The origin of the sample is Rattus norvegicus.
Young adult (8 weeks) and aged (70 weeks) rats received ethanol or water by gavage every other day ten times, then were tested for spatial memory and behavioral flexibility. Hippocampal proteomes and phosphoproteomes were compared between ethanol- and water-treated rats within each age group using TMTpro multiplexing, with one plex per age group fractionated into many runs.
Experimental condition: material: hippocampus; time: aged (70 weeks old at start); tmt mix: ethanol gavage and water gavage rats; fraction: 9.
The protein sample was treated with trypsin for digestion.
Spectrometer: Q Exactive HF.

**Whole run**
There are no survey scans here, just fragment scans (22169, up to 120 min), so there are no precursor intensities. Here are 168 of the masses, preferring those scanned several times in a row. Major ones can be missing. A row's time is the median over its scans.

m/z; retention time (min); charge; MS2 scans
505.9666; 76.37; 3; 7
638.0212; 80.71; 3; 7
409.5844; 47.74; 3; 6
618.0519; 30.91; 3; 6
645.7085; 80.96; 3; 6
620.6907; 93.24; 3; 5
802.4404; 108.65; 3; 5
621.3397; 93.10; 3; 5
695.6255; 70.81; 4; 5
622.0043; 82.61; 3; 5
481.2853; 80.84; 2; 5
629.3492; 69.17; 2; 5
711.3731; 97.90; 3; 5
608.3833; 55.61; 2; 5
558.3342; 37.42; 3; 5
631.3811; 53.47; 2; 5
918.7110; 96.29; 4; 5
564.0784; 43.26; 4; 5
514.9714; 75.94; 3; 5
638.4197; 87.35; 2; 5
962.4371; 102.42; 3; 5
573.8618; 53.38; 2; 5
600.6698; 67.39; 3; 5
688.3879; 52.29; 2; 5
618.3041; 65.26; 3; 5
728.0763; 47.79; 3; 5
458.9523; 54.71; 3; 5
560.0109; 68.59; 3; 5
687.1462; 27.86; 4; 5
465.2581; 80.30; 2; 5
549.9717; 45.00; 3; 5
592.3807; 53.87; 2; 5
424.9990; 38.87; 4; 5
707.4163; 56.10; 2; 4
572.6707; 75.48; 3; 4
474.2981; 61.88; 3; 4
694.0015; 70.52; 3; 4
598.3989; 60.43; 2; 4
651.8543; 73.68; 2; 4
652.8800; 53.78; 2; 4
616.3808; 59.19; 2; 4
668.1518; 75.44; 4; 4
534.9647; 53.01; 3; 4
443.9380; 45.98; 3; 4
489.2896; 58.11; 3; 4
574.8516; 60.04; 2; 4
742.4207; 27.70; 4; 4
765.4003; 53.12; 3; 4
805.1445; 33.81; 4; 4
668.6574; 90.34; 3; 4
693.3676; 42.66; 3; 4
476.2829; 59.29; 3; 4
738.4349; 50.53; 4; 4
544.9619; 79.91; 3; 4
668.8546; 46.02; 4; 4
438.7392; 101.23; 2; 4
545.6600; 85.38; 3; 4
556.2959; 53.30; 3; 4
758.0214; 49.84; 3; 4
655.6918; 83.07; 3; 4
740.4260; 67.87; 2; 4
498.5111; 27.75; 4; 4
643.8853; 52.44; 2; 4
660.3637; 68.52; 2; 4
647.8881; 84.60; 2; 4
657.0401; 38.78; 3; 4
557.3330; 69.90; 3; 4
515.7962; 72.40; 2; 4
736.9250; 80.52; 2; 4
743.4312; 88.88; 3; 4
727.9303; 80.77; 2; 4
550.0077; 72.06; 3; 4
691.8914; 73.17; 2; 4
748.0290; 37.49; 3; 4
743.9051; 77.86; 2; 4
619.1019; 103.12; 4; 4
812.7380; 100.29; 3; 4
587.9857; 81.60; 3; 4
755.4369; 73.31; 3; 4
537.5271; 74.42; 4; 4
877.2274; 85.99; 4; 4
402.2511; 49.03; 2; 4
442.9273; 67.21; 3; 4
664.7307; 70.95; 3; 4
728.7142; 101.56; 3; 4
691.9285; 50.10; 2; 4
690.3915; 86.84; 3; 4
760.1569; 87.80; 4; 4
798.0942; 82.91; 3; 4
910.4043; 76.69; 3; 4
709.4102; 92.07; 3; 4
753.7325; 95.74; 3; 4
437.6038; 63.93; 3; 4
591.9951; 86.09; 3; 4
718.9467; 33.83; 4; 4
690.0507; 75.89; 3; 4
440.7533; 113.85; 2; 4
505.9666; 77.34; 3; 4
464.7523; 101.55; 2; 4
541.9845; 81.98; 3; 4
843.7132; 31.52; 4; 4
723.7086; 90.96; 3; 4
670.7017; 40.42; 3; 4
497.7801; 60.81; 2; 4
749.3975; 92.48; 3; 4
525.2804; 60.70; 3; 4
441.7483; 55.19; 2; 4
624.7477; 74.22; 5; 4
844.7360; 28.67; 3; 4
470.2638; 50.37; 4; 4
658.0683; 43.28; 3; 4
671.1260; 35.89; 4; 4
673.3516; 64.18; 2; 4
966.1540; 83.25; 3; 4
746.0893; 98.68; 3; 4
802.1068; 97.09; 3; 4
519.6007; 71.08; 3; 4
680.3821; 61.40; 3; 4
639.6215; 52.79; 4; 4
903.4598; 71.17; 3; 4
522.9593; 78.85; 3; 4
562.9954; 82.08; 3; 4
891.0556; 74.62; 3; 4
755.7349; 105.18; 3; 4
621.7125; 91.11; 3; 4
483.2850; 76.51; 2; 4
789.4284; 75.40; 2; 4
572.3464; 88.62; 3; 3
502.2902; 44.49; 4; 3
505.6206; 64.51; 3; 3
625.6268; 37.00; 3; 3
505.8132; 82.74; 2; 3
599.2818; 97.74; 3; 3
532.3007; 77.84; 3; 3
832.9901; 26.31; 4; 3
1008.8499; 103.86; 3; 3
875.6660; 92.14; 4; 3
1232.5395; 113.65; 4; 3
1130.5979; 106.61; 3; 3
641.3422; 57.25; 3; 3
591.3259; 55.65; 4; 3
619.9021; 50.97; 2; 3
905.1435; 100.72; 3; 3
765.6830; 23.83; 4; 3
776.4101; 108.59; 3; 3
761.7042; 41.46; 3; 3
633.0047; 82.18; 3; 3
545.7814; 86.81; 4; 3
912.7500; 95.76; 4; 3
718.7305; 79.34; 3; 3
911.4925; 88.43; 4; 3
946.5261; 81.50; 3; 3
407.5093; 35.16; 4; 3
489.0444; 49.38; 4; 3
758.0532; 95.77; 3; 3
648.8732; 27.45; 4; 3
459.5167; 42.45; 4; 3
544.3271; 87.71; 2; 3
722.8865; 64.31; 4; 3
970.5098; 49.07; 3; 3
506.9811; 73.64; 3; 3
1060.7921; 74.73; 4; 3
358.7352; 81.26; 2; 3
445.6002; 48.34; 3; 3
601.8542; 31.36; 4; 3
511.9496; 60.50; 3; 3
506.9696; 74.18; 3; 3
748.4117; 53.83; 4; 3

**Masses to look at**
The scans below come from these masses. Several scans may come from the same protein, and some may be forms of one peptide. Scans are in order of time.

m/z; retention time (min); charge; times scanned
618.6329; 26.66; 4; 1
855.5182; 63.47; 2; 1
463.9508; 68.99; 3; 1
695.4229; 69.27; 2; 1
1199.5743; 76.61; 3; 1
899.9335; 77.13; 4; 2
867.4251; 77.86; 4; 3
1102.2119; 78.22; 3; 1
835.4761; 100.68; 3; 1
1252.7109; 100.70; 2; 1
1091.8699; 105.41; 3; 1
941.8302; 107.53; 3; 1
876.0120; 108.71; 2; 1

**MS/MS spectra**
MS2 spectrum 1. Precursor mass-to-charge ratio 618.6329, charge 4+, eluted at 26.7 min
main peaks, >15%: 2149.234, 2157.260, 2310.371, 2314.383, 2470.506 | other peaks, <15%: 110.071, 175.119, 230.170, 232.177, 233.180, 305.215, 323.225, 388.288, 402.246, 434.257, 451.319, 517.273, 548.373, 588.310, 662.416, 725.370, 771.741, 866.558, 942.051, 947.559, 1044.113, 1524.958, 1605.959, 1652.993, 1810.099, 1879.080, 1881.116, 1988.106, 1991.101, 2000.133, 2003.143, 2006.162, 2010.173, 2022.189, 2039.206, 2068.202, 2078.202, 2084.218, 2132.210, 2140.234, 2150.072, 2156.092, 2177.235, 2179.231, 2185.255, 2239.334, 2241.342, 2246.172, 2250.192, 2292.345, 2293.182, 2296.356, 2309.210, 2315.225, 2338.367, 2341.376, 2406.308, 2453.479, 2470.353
Proposed peptide: [TMTpro]-EK[TMTpro]PK[TMTpro]EERPNK[TMTpro]
Est. probability: 90%
Source protein: THO complex subunit 2 (Thoc2, A0A0G2K8V3)
What each peak is:
* 305.22 = whole tag
* 402.25 = y8^4
* 434.26 = b1
* 451.32 = y1
* 662.42 = y3
* 866.56 = b2
* 947.56 = y5
* 1524.96 = b5
* 1605.96 = y8
* 1810.10 = b7

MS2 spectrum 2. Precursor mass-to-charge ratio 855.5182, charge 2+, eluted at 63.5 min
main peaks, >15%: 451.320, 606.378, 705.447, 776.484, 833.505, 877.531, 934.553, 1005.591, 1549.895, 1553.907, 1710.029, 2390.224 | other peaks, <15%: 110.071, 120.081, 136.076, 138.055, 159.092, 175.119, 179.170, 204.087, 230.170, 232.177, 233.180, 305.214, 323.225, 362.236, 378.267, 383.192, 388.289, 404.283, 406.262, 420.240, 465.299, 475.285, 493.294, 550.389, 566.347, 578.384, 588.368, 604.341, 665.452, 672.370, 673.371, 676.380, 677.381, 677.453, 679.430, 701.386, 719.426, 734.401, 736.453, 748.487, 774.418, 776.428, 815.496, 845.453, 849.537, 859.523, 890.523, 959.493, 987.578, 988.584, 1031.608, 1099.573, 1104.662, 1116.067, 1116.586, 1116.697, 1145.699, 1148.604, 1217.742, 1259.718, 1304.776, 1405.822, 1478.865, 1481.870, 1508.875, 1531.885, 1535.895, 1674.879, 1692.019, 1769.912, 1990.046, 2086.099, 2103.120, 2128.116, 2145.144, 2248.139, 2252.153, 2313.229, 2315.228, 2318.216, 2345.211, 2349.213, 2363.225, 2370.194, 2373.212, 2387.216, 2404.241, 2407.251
Proposed peptide: [TMTpro]-TSLVATPGIDK[TMTpro]
Est. probability: 99%
Source protein: HID1 domain containing (Hid1, D4A0C3)
What each peak is:
* 305.21 = whole tag
* 378.27 = a1
* 383.19 = internal PGID
* 406.26 = b1
* 451.32 = y1
* 465.30 = a2
* 475.29 = b2-H2O
* 493.29 = b2
* 566.35 = y2
* 578.38 = a3
* 588.37 = b3-H2O
* 606.38 = b3
* 677.45 = a4
* 679.43 = y3
* 705.45 = b4
* 719.43 = y4-NH3
* 736.45 = y4
* 748.49 = a5
* 776.48 = b5
* 815.50 = y5-H2O
* 833.51 = y5
* 849.54 = a6
* 859.52 = b6-H2O
* 877.53 = b6
* 934.55 = y6
* 987.58 = y7-H2O
* 988.58 = y7-H2O M+1
* 1005.59 = y7
* 1031.61 = b8
* 1104.66 = y8
* 1217.74 = y9
* 1259.72 = b10
* 1304.78 = y10
* 1710.03 = precursor

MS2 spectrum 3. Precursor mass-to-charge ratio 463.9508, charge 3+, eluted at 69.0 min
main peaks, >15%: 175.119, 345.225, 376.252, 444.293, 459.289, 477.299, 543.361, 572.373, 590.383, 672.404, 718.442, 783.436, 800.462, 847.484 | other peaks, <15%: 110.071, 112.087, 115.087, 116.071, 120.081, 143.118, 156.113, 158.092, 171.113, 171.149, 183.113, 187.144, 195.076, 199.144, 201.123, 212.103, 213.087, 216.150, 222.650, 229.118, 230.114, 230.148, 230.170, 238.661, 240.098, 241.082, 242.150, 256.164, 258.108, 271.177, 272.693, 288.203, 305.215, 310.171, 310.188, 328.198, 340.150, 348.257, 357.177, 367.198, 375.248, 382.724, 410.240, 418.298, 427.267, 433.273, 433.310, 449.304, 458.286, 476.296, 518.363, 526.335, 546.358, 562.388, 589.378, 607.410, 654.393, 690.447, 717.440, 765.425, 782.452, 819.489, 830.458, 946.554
Proposed peptide: [TMTpro]-ATLQEVVGLR
Est. probability: 99%
Source protein: Immunoglobulin superfamily member 8 (Igsf8, A0A8I6ANQ3)
What each peak is:
* 112.09 = imm. R-NH3
* 143.12 = internal GL-CO
* 158.09 = y1-NH3
* 171.11 = internal GL
* 171.15 = internal VV-CO
* 175.12 = y1
* 199.14 = internal VV
* 201.12 = internal EV-CO
* 222.65 = y4^2
* 229.12 = internal EV
* 230.11 = internal QE-CO
* 240.10 = internal QE-H2O
* 242.15 = internal LQ
* 256.16 = internal VVG
* 258.11 = internal QE
* 271.18 = y2-NH3
* 288.20 = y2
* 305.22 = whole tag
* 328.20 = y3-NH3
* 345.23 = y3
* 348.26 = a1
* 357.18 = internal QEV
* 376.25 = b1
* 427.27 = y4-NH3
* 444.29 = y4
* 449.30 = a2
* 459.29 = b2-H2O
* 477.30 = b2
* 526.34 = y5-NH3
* 543.36 = y5
* 562.39 = a3
* 572.37 = b3-H2O
* 590.38 = b3
* 654.39 = y6-H2O
* 672.40 = y6
* 690.45 = a4
* 718.44 = b4
* 782.45 = y7-H2O
* 783.44 = y7-NH3
* 800.46 = y7
* 819.49 = a5
* 830.46 = b5-NH3
* 847.48 = b5
* 946.55 = b6

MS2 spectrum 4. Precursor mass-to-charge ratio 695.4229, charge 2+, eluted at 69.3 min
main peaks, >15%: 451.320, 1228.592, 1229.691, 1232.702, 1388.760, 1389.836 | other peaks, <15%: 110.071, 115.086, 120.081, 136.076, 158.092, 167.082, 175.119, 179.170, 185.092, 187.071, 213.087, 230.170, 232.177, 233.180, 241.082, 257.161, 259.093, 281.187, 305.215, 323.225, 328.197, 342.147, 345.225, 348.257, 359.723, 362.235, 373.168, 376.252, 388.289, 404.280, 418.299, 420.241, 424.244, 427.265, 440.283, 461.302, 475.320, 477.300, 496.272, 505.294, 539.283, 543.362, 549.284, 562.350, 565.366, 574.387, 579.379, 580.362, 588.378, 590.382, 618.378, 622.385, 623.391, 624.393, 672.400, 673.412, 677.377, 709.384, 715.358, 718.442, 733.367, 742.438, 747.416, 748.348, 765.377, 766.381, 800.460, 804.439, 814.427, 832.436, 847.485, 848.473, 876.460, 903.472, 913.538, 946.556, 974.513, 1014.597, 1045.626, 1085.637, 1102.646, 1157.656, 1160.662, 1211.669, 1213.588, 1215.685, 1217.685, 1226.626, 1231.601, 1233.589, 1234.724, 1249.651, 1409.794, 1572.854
Same neutral mass as scan 3, in a different charge state and at about the same time. The peaks in common include that scan's b4, b5, b6, y1, y3, y5, y6 and y7.
Proposed peptide: [TMTpro]-ATLQEVVGLR
Est. probability: 90%
Source protein: Immunoglobulin superfamily member 8 (Igsf8, A0A8I6ANQ3)
What each peak is:
* 158.09 = y1-NH3
* 175.12 = y1
* 305.22 = whole tag
* 328.20 = y3-NH3
* 345.23 = y3
* 348.26 = a1
* 376.25 = b1
* 427.27 = y4-NH3
* 477.30 = b2
* 543.36 = y5
* 590.38 = b3
* 672.40 = y6
* 718.44 = b4
* 800.46 = y7
* 847.49 = b5
* 913.54 = y8
* 946.56 = b6
* 1014.60 = y9
* 1045.63 = b7
* 1102.65 = b8
* 1389.84 = precursor

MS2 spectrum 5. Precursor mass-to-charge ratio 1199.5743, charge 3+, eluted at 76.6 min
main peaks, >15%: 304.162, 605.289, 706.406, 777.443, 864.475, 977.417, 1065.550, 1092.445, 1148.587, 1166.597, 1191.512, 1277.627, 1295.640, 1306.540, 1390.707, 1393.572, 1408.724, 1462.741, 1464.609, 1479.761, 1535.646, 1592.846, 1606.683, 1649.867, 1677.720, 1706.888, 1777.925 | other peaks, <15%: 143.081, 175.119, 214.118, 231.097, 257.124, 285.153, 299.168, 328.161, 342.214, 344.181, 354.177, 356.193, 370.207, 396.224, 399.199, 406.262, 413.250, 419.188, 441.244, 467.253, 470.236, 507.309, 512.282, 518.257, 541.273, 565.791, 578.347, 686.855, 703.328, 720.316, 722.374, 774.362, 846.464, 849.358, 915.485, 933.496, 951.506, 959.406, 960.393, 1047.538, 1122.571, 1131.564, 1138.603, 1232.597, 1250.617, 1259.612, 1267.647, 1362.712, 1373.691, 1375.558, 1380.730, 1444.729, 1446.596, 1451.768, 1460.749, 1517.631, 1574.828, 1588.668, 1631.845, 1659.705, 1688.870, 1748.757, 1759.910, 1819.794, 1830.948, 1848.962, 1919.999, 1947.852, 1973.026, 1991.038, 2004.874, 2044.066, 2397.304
Proposed peptide: [TMTpro]-TTAQASSNTELALGGAAAAAAASDVDQEDSVDER
Est. probability: 99%
Source protein: E3 ubiquitin-protein ligase RNF14 (Rnf14, A6J3G1)
What each peak is:
* 143.08 = internal AA
* 175.12 = y1
* 214.12 = internal AAA
* 231.10 = internal TE
* 257.12 = internal GGAA
* 285.15 = internal AAAA
* 304.16 = y2
* 344.18 = internal TEL
* 406.26 = b1
* 419.19 = y3
* 507.31 = b2
* 518.26 = y4
* 578.35 = b3
* 605.29 = y5
* 706.41 = b4
* 720.32 = y6
* 777.44 = b5
* 846.46 = b6-H2O
* 849.36 = y7
* 864.48 = b6
* 933.50 = b7-H2O
* 951.51 = b7
* 959.41 = y8-H2O
* 960.39 = y8-NH3
* 977.42 = y8
* 1047.54 = b8-H2O
* 1065.55 = b8
* 1092.45 = y9
* 1138.60 = a9
* 1148.59 = b9-H2O
* 1166.60 = b9
* 1191.51 = y10
* 1267.65 = a10
* 1277.63 = b10-H2O
* 1295.64 = b10
* 1306.54 = y11
* 1375.56 = y12-H2O
* 1380.73 = a11
* 1390.71 = b11-H2O
* 1393.57 = y12
* 1408.72 = b11
* 1446.60 = y13-H2O
* 1451.77 = a12
* 1462.74 = b12-NH3
* 1464.61 = y13
* 1479.76 = b12
* 1517.63 = y14-H2O
* 1535.65 = y14
* 1574.83 = b13-H2O
* 1588.67 = y15-H2O
* 1592.85 = b13
* 1606.68 = y15
* 1631.85 = b14-H2O
* 1649.87 = b14
* 1659.71 = y16-H2O
* 1677.72 = y16
* 1688.87 = b15-H2O
* 1706.89 = b15
* 1748.76 = y17
* 1759.91 = b16-H2O
* 1777.93 = b16
* 1819.79 = y18
* 1830.95 = b17-H2O
* 1848.96 = b17
* 1920.00 = b18
* 1947.85 = y20
* 1973.03 = b19-H2O
* 1991.04 = b19
* 2004.87 = y21
* 2044.07 = b20-H2O

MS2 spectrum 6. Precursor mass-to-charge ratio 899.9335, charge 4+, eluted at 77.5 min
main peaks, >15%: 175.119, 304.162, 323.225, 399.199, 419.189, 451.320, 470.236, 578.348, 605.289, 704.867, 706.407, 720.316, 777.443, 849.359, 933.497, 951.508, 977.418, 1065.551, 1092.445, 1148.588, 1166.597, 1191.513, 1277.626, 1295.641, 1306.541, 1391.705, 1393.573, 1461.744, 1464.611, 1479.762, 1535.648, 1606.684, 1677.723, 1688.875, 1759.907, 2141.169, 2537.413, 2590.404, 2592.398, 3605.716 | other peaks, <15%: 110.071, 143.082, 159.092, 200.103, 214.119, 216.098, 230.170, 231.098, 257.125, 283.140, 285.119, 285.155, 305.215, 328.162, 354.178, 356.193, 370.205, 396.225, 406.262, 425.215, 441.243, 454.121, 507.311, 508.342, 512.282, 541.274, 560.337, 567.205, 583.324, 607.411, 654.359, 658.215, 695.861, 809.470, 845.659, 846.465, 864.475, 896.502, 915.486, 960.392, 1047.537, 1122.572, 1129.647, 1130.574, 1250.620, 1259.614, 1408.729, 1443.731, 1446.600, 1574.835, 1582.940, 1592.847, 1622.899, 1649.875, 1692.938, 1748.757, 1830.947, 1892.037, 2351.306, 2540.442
Same neutral mass as scan 5, in a different charge state. The peaks in common include scan 5's y10, y11, y12, y13, y14, y15, y16 and y17.
Proposed peptide: [TMTpro]-TTAQASSNTELALGGAAAAAAASDVDQEDSVDER
Est. probability: 99%
Source protein: E3 ubiquitin-protein ligase RNF14 (Rnf14, A6J3G1)
What each peak is:
* 143.08 = internal AA
* 175.12 = y1
* 200.10 = internal AQ
* 214.12 = internal AAA
* 216.10 = internal NT
* 231.10 = internal TE
* 257.13 = internal GGAA
* 285.16 = internal AAAA
* 304.16 = y2
* 305.22 = whole tag
* 406.26 = b1
* 419.19 = y3
* 507.31 = b2
* 560.34 = b3-H2O
* 578.35 = b3
* 605.29 = y5
* 706.41 = b4
* 720.32 = y6
* 777.44 = b5
* 846.47 = b6-H2O
* 849.36 = y7
* 864.48 = b6
* 933.50 = b7-H2O
* 951.51 = b7
* 960.39 = y8-NH3
* 977.42 = y8
* 1047.54 = b8-H2O
* 1065.55 = b8
* 1092.45 = y9
* 1148.59 = b9-H2O
* 1166.60 = b9
* 1191.51 = y10
* 1277.63 = b10-H2O
* 1295.64 = b10
* 1306.54 = y11
* 1391.71 = b11-NH3
* 1393.57 = y12
* 1408.73 = b11
* 1446.60 = y13-H2O
* 1461.74 = b12-H2O
* 1464.61 = y13
* 1479.76 = b12
* 1535.65 = y14
* 1574.84 = b13-H2O
* 1592.85 = b13
* 1606.68 = y15
* 1649.88 = b14
* 1677.72 = y16
* 1688.88 = b15-H2O
* 1748.76 = y17
* 1759.91 = b16-H2O
* 1830.95 = b17-H2O

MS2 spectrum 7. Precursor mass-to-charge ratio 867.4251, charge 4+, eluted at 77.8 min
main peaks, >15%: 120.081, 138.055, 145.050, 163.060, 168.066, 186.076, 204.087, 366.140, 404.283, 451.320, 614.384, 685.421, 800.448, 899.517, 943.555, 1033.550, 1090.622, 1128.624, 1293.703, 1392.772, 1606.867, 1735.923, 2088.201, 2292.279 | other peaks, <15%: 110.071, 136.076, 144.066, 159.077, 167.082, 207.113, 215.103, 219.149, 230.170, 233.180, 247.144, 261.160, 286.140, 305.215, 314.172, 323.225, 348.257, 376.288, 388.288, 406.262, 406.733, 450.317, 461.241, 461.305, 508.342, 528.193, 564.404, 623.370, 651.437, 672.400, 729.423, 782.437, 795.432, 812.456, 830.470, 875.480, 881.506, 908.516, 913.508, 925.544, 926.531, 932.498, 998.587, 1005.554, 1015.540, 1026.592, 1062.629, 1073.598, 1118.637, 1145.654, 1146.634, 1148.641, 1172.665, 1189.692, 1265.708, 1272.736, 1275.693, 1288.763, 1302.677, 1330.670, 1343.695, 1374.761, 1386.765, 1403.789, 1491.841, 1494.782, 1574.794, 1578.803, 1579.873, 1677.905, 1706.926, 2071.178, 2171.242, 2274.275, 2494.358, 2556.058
Proposed peptide: [TMTpro]-VGPN[Glycan:HexNAc2Hex6]GTLFVVDAYK[TMTpro]
Est. probability: 90%
Source protein: Adipocyte plasma membrane-associated protein (Apmap, Q7TP48)
What each peak is:
* 120.08 = imm. F
* 136.08 = imm. Y
* 138.06 = oxonium HexNAc fragment
* 144.07 = oxonium HexNAc fragment
* 159.08 = internal GT
* 168.07 = oxonium HexNAc-2H2O
* 186.08 = oxonium HexNAc-H2O
* 204.09 = oxonium HexNAc
* 215.10 = internal VD
* 219.15 = internal FV-CO
* 247.14 = internal FV
* 261.16 = internal LF
* 286.14 = internal VDA
* 305.22 = whole tag
* 314.17 = internal VVD
* 366.14 = oxonium HexHexNAc
* 376.29 = a1
* 404.28 = b1
* 451.32 = y1
* 461.24 = internal FVVD
* 461.31 = b2
* 528.19 = oxonium Hex2HexNAc
* 614.38 = y2
* 672.40 = b4
* 685.42 = y3
* 729.42 = b5
* 782.44 = y4-H2O
* 800.45 = y4
* 812.46 = b6-H2O
* 830.47 = b6
* 881.51 = y5-H2O
* 899.52 = y5
* 925.54 = b7-H2O
* 926.53 = b7-NH3
* 943.56 = b7
* 998.59 = y6
* 1062.63 = a8
* 1073.60 = b8-NH3
* 1090.62 = b8
* 1128.62 = y7-NH3
* 1145.65 = y7
* 1172.67 = b9-NH3
* 1189.69 = b9
* 1288.76 = b10
* 1386.77 = b11-NH3
* 1403.79 = b11
* 2088.20 = Y0
* 2494.36 = Y2

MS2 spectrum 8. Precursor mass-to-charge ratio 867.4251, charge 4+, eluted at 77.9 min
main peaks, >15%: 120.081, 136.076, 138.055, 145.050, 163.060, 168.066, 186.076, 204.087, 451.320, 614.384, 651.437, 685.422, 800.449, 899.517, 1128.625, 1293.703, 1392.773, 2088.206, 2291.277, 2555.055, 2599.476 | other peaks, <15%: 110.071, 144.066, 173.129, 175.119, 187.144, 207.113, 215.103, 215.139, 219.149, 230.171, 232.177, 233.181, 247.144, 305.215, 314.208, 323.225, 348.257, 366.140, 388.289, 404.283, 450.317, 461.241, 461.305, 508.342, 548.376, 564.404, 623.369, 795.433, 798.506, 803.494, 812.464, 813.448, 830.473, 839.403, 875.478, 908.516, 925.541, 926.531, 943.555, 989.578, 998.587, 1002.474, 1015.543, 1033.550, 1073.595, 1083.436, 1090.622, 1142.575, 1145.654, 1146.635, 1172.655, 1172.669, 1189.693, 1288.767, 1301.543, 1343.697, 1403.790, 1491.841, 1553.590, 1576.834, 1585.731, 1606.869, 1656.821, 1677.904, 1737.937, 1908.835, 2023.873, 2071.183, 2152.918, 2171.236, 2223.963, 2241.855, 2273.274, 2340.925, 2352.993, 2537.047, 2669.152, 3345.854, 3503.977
Proposed peptide: [TMTpro]-VGPN[Glycan:HexNAc2Hex6]GTLFVVDAYK[TMTpro]
Est. probability: 90%
Source protein: Adipocyte plasma membrane-associated protein (Apmap, Q7TP48)
What each peak is:
* 120.08 = imm. F
* 136.08 = imm. Y
* 138.06 = oxonium HexNAc fragment
* 144.07 = oxonium HexNAc fragment
* 168.07 = oxonium HexNAc-2H2O
* 186.08 = oxonium HexNAc-H2O
* 187.14 = internal TL-CO
* 204.09 = oxonium HexNAc
* 215.10 = internal VD
* 215.14 = internal TL
* 219.15 = internal FV-CO
* 247.14 = internal FV
* 305.22 = whole tag
* 366.14 = oxonium HexHexNAc
* 404.28 = b1
* 451.32 = y1
* 461.24 = internal FVVD
* 461.31 = b2
* 614.38 = y2
* 685.42 = y3
* 800.45 = y4
* 812.46 = b6-H2O
* 813.45 = b6-NH3
* 830.47 = b6
* 899.52 = y5
* 925.54 = b7-H2O
* 926.53 = b7-NH3
* 943.56 = b7
* 998.59 = y6
* 1073.60 = b8-NH3
* 1090.62 = b8
* 1128.63 = y7-NH3
* 1145.65 = y7
* 1172.67 = b9-NH3
* 1189.69 = b9
* 1288.77 = b10
* 1403.79 = b11
* 2088.21 = Y0
* 2291.28 = Y1

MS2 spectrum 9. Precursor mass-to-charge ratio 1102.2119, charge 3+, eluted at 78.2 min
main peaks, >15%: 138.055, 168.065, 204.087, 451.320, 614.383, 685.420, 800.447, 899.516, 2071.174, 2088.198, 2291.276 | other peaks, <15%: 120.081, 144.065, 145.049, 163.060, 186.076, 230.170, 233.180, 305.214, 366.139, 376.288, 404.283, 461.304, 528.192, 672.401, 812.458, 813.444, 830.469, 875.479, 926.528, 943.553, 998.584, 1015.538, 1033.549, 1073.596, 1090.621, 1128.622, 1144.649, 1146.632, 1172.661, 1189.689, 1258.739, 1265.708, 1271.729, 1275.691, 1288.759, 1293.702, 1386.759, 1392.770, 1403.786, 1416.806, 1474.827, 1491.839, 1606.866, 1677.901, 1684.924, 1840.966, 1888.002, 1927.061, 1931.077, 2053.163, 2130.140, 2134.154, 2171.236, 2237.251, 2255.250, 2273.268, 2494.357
Proposed peptide: [TMTpro]-VGPN[Glycan:HexNAc2Hex5]GTLFVVDAYK[TMTpro]
Est. probability: 90%
Source protein: Adipocyte plasma membrane-associated protein (Apmap, Q7TP48)
What each peak is:
* 120.08 = imm. F
* 138.06 = oxonium HexNAc fragment
* 144.07 = oxonium HexNAc fragment
* 168.07 = oxonium HexNAc-2H2O
* 186.08 = oxonium HexNAc-H2O
* 204.09 = oxonium HexNAc
* 305.21 = whole tag
* 366.14 = oxonium HexHexNAc
* 376.29 = a1
* 404.28 = b1
* 451.32 = y1
* 461.30 = b2
* 528.19 = oxonium Hex2HexNAc
* 614.38 = y2
* 672.40 = b4
* 685.42 = y3
* 800.45 = y4
* 812.46 = b6-H2O
* 813.44 = b6-NH3
* 830.47 = b6
* 899.52 = y5
* 926.53 = b7-NH3
* 943.55 = b7
* 998.58 = y6
* 1073.60 = b8-NH3
* 1090.62 = b8
* 1128.62 = y7-NH3
* 1172.66 = b9-NH3
* 1189.69 = b9
* 1258.74 = y8
* 1271.73 = b10-NH3
* 1288.76 = b10
* 1386.76 = b11-NH3
* 1403.79 = b11
* 1416.81 = y10
* 1474.83 = b12
* 1684.92 = y13
* 2088.20 = Y0
* 2291.28 = Y1
* 2494.36 = Y2

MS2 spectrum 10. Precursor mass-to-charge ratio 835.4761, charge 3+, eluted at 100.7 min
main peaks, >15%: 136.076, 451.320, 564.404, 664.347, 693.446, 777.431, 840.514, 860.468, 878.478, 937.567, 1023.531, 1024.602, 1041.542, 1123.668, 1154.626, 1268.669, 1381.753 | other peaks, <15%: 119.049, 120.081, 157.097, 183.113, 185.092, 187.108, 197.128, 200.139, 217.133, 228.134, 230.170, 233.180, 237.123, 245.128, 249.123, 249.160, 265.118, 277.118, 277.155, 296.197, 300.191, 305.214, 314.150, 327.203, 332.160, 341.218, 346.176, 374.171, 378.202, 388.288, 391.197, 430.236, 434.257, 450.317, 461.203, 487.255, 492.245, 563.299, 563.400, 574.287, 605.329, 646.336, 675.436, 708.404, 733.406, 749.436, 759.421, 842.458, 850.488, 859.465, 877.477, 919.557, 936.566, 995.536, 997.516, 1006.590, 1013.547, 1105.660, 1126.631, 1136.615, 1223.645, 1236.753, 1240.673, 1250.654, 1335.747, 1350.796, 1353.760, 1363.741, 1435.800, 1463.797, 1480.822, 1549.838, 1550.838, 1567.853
Proposed peptide: [TMTpro]-EETLTYLNIVSPFELK[TMTpro]
Est. probability: 99%
Source protein: E3 ubiquitin-protein ligase RNF14 (Rnf14, A6J3G1)
What each peak is:
* 120.08 = imm. F
* 136.08 = imm. Y
* 157.10 = internal SP-CO
* 185.09 = internal SP
* 187.11 = internal VS
* 200.14 = internal LN-CO
* 217.13 = internal PF-CO
* 228.13 = internal LN
* 237.12 = internal TY-CO
* 245.13 = internal PF
* 249.12 = internal FE-CO
* 249.16 = internal YL-CO
* 265.12 = internal TY
* 277.12 = internal FE
* 277.16 = internal YL
* 300.19 = internal IVS
* 305.21 = whole tag
* 314.15 = internal SPF-H2O
* 327.20 = internal NIV
* 332.16 = internal SPF
* 341.22 = internal LNI
* 374.17 = internal PFE
* 378.20 = internal LTY
* 391.20 = internal YLN
* 434.26 = b1
* 451.32 = y1
* 461.20 = internal SPFE
* 487.26 = internal PFEL
* 492.25 = internal TYLN
* 563.30 = b2
* 564.40 = y2
* 646.34 = b3-H2O
* 664.35 = b3
* 675.44 = y3-H2O
* 693.45 = y3
* 749.44 = a4
* 759.42 = b4-H2O
* 777.43 = b4
* 840.51 = y4
* 850.49 = a5
* 860.47 = b5-H2O
* 878.48 = b5
* 919.56 = y5-H2O
* 937.57 = y5
* 1006.59 = y6-H2O
* 1013.55 = a6
* 1023.53 = b6-H2O
* 1024.60 = y6
* 1041.54 = b6
* 1105.66 = y7-H2O
* 1123.67 = y7
* 1126.63 = a7
* 1136.62 = b7-H2O
* 1154.63 = b7
* 1236.75 = y8
* 1240.67 = a8
* 1250.65 = b8-H2O
* 1268.67 = b8
* 1350.80 = y9
* 1353.76 = a9
* 1363.74 = b9-H2O
* 1381.75 = b9
* 1463.80 = b10-NH3
* 1480.82 = b10
* 1549.84 = b11-H2O
* 1550.84 = b11-NH3
* 1567.85 = b11

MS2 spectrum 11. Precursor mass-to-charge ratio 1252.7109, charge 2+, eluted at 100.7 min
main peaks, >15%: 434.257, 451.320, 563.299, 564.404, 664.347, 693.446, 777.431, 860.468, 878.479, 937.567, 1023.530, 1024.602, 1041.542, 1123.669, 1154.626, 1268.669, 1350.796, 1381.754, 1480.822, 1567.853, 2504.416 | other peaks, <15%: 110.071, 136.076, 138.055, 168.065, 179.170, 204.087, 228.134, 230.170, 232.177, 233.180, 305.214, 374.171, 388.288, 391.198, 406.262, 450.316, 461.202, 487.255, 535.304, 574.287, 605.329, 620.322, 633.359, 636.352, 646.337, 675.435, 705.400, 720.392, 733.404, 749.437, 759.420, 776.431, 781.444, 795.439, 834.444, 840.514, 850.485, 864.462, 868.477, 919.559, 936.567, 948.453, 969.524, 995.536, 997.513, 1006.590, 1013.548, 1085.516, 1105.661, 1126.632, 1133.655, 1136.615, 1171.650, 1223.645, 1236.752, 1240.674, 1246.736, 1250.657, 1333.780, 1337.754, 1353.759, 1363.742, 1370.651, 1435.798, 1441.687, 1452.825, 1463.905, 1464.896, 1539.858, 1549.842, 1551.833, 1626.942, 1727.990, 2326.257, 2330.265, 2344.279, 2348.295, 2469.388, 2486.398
Same neutral mass as scan 10, in a different charge state and at about the same time. Recurring here: scan 10's y2, y3, y4, y5, y6, y7, y8 and y9.
Proposed peptide: [TMTpro]-EETLTYLNIVSPFELK[TMTpro]
Est. probability: 99%
Source protein: E3 ubiquitin-protein ligase RNF14 (Rnf14, A6J3G1)
What each peak is:
* 136.08 = imm. Y
* 228.13 = internal LN
* 305.21 = whole tag
* 374.17 = internal PFE
* 391.20 = internal YLN
* 406.26 = a1
* 434.26 = b1
* 451.32 = y1
* 461.20 = internal SPFE
* 487.26 = internal PFEL
* 535.30 = a2
* 563.30 = b2
* 564.40 = y2
* 636.35 = a3
* 646.34 = b3-H2O
* 664.35 = b3
* 675.44 = y3-H2O
* 693.45 = y3
* 749.44 = a4
* 759.42 = b4-H2O
* 777.43 = b4
* 840.51 = y4
* 850.49 = a5
* 860.47 = b5-H2O
* 878.48 = b5
* 919.56 = y5-H2O
* 937.57 = y5
* 1006.59 = y6-H2O
* 1013.55 = a6
* 1023.53 = b6-H2O
* 1024.60 = y6
* 1041.54 = b6
* 1105.66 = y7-H2O
* 1123.67 = y7
* 1126.63 = a7
* 1136.62 = b7-H2O
* 1154.63 = b7
* 1236.75 = y8
* 1240.67 = a8
* 1250.66 = b8-H2O
* 1268.67 = b8
* 1333.78 = y9-NH3
* 1350.80 = y9
* 1353.76 = a9
* 1363.74 = b9-H2O
* 1381.75 = b9
* 1452.83 = a10
* 1480.82 = b10
* 1539.86 = a11
* 1549.84 = b11-H2O
* 1567.85 = b11
* 1626.94 = y11
* 1727.99 = y12
* 2504.42 = precursor

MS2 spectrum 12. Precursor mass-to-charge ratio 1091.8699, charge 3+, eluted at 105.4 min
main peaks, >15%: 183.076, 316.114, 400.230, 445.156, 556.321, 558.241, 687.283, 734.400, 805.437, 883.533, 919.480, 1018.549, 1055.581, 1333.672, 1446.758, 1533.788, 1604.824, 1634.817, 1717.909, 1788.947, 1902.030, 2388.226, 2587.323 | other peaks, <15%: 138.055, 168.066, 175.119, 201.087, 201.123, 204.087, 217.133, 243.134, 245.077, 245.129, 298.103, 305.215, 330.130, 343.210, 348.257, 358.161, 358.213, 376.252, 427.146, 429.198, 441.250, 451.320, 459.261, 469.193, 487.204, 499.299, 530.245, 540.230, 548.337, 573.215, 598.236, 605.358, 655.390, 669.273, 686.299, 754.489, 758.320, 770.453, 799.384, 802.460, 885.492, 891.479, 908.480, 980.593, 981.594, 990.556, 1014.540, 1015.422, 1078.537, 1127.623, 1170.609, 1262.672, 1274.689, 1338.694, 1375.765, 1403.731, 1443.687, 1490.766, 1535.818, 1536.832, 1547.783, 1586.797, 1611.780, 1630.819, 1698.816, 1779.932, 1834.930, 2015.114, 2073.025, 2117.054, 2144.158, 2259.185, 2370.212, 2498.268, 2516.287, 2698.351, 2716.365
Proposed peptide: [Acetyl]-SAEDLEAQEDELLALASIYDGDEFRK[TMTpro]
Est. probability: 99%
Source protein: E3 ubiquitin-protein ligase RNF14 (Rnf14, A6J3G1)
What each peak is:
* 183.08 = b2-H2O
* 201.09 = b2
* 201.12 = internal SI
* 243.13 = internal LE
* 245.08 = internal ED
* 298.10 = internal AED-H2O
* 305.22 = whole tag
* 316.11 = internal AED
* 330.13 = b3
* 358.16 = internal EDL
* 427.15 = b4-H2O
* 429.20 = internal AEDL
* 445.16 = b4
* 451.32 = y1
* 487.20 = internal EDLE
* 530.25 = a5
* 540.23 = b5-H2O
* 558.24 = b5
* 669.27 = b6-H2O
* 687.28 = b6
* 754.49 = y3
* 758.32 = b7
* 883.53 = y4
* 1015.42 = b9
* 1055.58 = y6
* 1170.61 = y7
* 1333.67 = y8
* 1446.76 = y9
* 1533.79 = y10
* 1604.82 = y11
* 1717.91 = y12
* 1788.95 = y13
* 1902.03 = y14
* 2015.11 = y15
* 2144.16 = y16
* 2259.19 = y17
* 2370.21 = y18-H2O
* 2388.23 = y18
* 2498.27 = y19-H2O
* 2516.29 = y19
* 2587.32 = y20
* 2698.35 = y21-H2O
* 2716.37 = y21

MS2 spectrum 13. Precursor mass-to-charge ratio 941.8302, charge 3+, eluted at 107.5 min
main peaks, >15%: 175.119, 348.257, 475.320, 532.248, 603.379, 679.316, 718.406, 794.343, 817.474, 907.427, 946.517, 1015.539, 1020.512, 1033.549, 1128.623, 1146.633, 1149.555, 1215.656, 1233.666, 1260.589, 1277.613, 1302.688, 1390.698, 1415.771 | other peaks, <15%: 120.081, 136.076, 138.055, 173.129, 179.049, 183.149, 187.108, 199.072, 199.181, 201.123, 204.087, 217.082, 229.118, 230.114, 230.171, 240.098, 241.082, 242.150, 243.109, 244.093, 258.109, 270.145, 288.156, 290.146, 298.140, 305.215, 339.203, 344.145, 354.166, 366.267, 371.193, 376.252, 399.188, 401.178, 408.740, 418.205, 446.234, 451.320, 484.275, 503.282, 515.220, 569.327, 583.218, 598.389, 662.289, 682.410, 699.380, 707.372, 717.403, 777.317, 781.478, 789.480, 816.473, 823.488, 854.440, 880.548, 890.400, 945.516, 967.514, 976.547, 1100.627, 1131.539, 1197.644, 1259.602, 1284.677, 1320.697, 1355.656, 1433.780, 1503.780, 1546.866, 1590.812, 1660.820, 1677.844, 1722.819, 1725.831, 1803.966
Proposed peptide: [TMTpro]-AVQDVESLSSLIQEILDFNQDR
Est. probability: 99%
Source protein: E3 ubiquitin-protein ligase RNF14 (Rnf14, A6J3G1)
What each peak is:
* 120.08 = imm. F
* 173.13 = internal SL-CO
* 175.12 = y1
* 199.07 = internal ES-H2O
* 201.12 = internal SL
* 217.08 = internal ES
* 229.12 = internal VE
* 230.11 = internal QE-CO
* 240.10 = internal QE-H2O
* 242.15 = internal IQ
* 243.11 = internal NQ
* 244.09 = internal QD
* 258.11 = internal QE
* 270.15 = internal SLS-H2O
* 288.16 = internal SLS
* 290.15 = y2
* 305.22 = whole tag
* 344.15 = internal DVE
* 348.26 = a1
* 371.19 = internal IQE
* 376.25 = b1
* 401.18 = y3-NH3
* 418.21 = y3
* 475.32 = b2
* 484.28 = internal LIQE
* 515.22 = y4-NH3
* 532.25 = y4
* 603.38 = b3
* 662.29 = y5-NH3
* 679.32 = y5
* 718.41 = b4
* 777.32 = y6-NH3
* 789.48 = a5
* 794.34 = y6
* 817.47 = b5
* 890.40 = y7-NH3
* 907.43 = y7
* 946.52 = b6
* 1015.54 = b7-H2O
* 1020.51 = y8
* 1033.55 = b7
* 1128.62 = b8-H2O
* 1131.54 = y9-H2O
* 1146.63 = b8
* 1149.56 = y9
* 1215.66 = b9-H2O
* 1233.67 = b9
* 1259.60 = y10-H2O
* 1260.59 = y10-NH3
* 1277.61 = y10
* 1302.69 = b10-H2O
* 1320.70 = b10
* 1390.70 = y11
* 1415.77 = b11-H2O
* 1433.78 = b11
* 1503.78 = y12
* 1546.87 = b12
* 1590.81 = y13
* 1660.82 = y14-NH3
* 1677.84 = y14
* 1803.97 = b14

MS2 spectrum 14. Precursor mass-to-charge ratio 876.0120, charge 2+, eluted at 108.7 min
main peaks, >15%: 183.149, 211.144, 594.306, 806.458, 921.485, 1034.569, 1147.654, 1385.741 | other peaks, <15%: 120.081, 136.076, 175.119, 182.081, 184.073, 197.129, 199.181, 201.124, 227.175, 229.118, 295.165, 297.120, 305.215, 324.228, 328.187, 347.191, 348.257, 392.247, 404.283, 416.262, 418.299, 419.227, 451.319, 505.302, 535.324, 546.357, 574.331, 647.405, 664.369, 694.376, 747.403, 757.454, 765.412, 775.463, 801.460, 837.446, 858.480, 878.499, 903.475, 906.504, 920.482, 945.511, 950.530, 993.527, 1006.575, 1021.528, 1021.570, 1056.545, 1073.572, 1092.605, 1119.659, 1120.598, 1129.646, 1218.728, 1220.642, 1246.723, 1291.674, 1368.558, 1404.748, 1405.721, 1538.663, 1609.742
Proposed peptide: [TMTpro]-SSDVLDILVPILY
Est. probability: 99%
Source protein: HID1 domain containing (Hid1, D4A0C3)
What each peak is:
* 136.08 = imm. Y
* 182.08 = y1
* 183.15 = internal PI-CO
* 197.13 = internal VP
* 199.18 = internal IL-CO
* 201.12 = internal LD-CO
* 211.14 = internal PI
* 227.18 = internal IL
* 229.12 = internal LD
* 295.17 = y2
* 305.22 = whole tag
* 324.23 = internal PIL
* 328.19 = internal DVL
* 392.25 = b1
* 505.30 = y4
* 594.31 = b3
* 806.46 = b5
* 903.48 = b6-H2O
* 921.49 = b6
* 1006.58 = a7
* 1034.57 = b7
* 1119.66 = a8
* 1129.65 = b8-H2O
* 1147.65 = b8
* 1218.73 = a9
* 1246.72 = b9

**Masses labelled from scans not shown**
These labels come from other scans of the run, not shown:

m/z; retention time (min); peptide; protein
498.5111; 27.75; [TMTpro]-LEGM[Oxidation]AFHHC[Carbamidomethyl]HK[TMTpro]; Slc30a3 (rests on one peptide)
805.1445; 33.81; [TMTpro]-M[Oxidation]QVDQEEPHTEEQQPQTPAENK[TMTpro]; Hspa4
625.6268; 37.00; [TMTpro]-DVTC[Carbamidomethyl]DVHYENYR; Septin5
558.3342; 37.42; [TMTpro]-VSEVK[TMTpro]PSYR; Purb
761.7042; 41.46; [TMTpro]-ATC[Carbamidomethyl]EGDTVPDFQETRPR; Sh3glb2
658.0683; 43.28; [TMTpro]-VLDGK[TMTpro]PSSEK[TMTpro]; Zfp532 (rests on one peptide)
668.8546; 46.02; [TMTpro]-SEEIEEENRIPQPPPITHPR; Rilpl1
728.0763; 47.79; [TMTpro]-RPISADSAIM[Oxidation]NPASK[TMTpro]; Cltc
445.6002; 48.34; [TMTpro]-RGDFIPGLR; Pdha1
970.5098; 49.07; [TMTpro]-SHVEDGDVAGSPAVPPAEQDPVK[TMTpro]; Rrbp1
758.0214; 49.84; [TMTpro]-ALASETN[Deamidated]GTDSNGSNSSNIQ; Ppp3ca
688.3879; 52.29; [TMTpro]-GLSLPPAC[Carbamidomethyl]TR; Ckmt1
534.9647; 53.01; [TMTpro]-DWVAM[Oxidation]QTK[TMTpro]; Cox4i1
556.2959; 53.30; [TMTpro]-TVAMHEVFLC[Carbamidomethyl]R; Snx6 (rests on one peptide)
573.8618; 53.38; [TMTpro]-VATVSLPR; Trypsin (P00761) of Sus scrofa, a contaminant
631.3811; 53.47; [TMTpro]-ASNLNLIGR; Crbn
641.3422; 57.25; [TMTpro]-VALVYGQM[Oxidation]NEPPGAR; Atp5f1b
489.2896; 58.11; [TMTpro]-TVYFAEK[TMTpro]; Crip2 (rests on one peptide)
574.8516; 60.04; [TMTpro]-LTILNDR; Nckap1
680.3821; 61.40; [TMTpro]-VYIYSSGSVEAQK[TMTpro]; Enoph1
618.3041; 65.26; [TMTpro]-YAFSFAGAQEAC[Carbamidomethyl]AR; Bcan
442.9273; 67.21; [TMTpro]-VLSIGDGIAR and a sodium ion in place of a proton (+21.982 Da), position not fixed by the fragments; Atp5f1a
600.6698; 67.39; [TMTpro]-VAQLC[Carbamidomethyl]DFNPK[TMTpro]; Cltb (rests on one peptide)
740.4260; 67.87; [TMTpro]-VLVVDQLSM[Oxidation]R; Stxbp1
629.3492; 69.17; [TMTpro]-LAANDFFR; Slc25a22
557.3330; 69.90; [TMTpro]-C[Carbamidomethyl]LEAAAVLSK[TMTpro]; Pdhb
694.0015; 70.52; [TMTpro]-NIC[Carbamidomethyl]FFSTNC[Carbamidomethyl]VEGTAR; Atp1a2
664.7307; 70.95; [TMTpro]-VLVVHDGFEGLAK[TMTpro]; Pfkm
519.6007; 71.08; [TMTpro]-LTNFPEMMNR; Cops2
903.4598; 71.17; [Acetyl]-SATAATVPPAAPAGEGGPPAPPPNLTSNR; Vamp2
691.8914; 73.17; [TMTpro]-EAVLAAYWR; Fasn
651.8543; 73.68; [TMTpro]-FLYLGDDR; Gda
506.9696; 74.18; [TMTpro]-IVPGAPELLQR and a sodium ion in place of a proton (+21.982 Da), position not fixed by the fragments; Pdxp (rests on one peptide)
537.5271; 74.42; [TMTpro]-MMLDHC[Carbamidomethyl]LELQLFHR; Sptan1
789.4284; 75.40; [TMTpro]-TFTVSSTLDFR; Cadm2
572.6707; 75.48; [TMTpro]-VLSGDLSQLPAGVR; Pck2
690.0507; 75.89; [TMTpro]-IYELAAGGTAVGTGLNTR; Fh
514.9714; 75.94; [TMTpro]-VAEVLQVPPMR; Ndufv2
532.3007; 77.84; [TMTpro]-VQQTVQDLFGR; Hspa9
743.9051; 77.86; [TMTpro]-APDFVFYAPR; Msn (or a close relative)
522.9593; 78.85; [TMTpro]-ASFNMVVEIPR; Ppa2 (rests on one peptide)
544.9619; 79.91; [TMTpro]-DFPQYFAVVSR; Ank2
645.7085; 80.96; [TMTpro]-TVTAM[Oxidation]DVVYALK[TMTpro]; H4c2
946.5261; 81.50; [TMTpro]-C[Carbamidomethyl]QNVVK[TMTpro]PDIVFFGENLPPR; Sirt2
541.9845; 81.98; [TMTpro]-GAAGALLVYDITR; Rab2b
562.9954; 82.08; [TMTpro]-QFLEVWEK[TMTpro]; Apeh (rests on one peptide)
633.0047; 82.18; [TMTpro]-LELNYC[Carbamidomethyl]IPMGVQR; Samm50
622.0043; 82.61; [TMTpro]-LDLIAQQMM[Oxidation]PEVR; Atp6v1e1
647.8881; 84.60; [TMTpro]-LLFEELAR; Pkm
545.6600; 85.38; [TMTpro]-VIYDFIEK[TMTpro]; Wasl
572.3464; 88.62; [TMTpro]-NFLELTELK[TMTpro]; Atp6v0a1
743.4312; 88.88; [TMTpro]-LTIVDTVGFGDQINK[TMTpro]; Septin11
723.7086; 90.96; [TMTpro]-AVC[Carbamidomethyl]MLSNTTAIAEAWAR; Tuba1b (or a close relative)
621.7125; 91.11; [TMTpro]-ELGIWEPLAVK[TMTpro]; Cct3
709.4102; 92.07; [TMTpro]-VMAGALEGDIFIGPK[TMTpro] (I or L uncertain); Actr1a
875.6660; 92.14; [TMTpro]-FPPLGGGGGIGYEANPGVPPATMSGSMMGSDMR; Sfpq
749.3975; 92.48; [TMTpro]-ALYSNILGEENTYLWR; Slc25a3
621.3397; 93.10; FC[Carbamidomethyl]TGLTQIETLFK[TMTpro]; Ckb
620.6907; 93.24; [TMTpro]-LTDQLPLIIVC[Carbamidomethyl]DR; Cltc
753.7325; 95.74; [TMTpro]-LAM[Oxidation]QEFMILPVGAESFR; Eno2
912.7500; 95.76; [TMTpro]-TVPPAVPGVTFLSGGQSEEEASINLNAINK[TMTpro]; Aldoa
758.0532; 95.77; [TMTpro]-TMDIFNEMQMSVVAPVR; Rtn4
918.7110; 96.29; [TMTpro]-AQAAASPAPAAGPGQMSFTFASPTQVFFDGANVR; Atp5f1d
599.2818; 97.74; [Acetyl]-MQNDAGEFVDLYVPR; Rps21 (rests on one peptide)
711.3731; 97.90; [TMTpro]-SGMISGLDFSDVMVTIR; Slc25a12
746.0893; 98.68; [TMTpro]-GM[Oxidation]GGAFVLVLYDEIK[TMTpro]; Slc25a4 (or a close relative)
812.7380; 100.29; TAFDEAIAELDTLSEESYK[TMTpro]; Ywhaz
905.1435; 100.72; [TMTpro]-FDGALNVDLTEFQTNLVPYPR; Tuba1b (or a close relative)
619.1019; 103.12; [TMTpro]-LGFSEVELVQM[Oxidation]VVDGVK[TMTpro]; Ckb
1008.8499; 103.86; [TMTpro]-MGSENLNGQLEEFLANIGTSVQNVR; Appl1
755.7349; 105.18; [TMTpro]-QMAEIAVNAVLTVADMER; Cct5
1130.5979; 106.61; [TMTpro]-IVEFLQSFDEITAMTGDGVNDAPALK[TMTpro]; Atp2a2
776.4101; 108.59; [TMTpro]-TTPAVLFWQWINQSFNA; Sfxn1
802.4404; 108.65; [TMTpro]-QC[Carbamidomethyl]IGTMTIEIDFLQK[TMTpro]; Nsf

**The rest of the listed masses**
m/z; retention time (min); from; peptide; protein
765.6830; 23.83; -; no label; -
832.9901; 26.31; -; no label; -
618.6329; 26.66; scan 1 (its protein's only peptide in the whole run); [TMTpro]-EK[TMTpro]PK[TMTpro]EERPNK[TMTpro]; Thoc2 (rests on one peptide)
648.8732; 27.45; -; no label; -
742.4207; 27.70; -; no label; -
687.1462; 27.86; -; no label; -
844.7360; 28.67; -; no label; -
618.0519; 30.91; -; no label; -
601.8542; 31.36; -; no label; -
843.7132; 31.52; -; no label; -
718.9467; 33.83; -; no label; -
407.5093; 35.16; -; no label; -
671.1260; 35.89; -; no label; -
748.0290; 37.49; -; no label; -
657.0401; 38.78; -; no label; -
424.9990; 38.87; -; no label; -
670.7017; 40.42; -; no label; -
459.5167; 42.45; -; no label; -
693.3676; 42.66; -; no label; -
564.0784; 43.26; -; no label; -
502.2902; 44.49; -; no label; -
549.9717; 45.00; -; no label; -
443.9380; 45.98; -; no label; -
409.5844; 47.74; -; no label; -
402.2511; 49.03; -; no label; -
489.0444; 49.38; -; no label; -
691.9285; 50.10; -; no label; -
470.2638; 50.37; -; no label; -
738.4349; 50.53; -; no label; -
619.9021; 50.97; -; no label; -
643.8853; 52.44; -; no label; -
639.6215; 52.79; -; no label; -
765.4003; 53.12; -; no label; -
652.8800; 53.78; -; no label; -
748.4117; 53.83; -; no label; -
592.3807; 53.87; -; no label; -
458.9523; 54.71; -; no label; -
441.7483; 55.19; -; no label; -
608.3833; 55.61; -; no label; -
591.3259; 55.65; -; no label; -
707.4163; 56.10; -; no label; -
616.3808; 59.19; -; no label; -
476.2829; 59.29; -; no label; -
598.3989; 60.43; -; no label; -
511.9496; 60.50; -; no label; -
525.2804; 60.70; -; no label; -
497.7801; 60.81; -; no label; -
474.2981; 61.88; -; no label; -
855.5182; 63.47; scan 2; [TMTpro]-TSLVATPGIDK[TMTpro]; Hid1
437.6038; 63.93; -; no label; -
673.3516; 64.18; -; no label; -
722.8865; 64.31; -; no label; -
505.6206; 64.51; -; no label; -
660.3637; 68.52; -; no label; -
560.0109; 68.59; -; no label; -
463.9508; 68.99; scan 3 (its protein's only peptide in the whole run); [TMTpro]-ATLQEVVGLR; Igsf8 (rests on one peptide)
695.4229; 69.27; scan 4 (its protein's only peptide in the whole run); [TMTpro]-ATLQEVVGLR; Igsf8 (rests on one peptide)
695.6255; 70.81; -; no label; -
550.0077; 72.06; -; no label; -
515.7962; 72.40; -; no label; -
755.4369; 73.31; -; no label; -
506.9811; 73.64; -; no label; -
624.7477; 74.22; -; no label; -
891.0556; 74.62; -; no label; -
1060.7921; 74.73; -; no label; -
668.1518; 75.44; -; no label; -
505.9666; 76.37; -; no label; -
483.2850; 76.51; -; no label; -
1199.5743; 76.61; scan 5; [TMTpro]-TTAQASSNTELALGGAAAAAAASDVDQEDSVDER; Rnf14
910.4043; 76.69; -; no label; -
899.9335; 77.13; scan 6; [TMTpro]-TTAQASSNTELALGGAAAAAAASDVDQEDSVDER; Rnf14
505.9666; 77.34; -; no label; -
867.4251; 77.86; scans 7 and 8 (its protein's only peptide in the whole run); [TMTpro]-VGPN[Glycan:HexNAc2Hex6]GTLFVVDAYK[TMTpro]; Apmap (rests on one peptide)
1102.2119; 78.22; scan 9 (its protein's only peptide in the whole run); [TMTpro]-VGPN[Glycan:HexNAc2Hex5]GTLFVVDAYK[TMTpro]; Apmap (rests on one peptide)
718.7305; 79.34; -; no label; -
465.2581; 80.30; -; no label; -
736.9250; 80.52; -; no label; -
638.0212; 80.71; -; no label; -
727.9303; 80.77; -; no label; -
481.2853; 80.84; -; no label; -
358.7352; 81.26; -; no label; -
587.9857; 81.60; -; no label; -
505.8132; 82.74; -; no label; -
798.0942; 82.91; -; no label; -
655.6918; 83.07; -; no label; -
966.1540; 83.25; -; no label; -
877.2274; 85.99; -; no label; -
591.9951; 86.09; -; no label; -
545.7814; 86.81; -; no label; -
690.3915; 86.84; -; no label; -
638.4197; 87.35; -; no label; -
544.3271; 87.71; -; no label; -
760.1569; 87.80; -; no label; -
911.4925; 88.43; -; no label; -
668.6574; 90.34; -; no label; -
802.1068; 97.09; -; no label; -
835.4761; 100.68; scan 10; [TMTpro]-EETLTYLNIVSPFELK[TMTpro]; Rnf14
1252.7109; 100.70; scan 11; [TMTpro]-EETLTYLNIVSPFELK[TMTpro]; Rnf14
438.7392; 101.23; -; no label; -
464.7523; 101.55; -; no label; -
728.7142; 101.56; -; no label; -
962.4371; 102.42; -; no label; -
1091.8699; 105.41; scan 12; [Acetyl]-SAEDLEAQEDELLALASIYDGDEFRK[TMTpro]; Rnf14
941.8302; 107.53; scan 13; [TMTpro]-AVQDVESLSSLIQEILDFNQDR; Rnf14
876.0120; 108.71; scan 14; [TMTpro]-SSDVLDILVPILY; Hid1
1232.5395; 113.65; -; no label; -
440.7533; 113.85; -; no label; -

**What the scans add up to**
- Scans 2 and 14: 2 peptides of HID1 domain containing (Hid1, D4A0C3). These scans cover residues 392-404 and 615-625 of its 788 residues.
- Scans 5, 6, 10, 11, 12 and 13: 4 peptides of E3 ubiquitin-protein ligase RNF14 (Rnf14, A6J3G1). These scans cover residues 2-27, 132-147 and 158-213 of its 479 residues.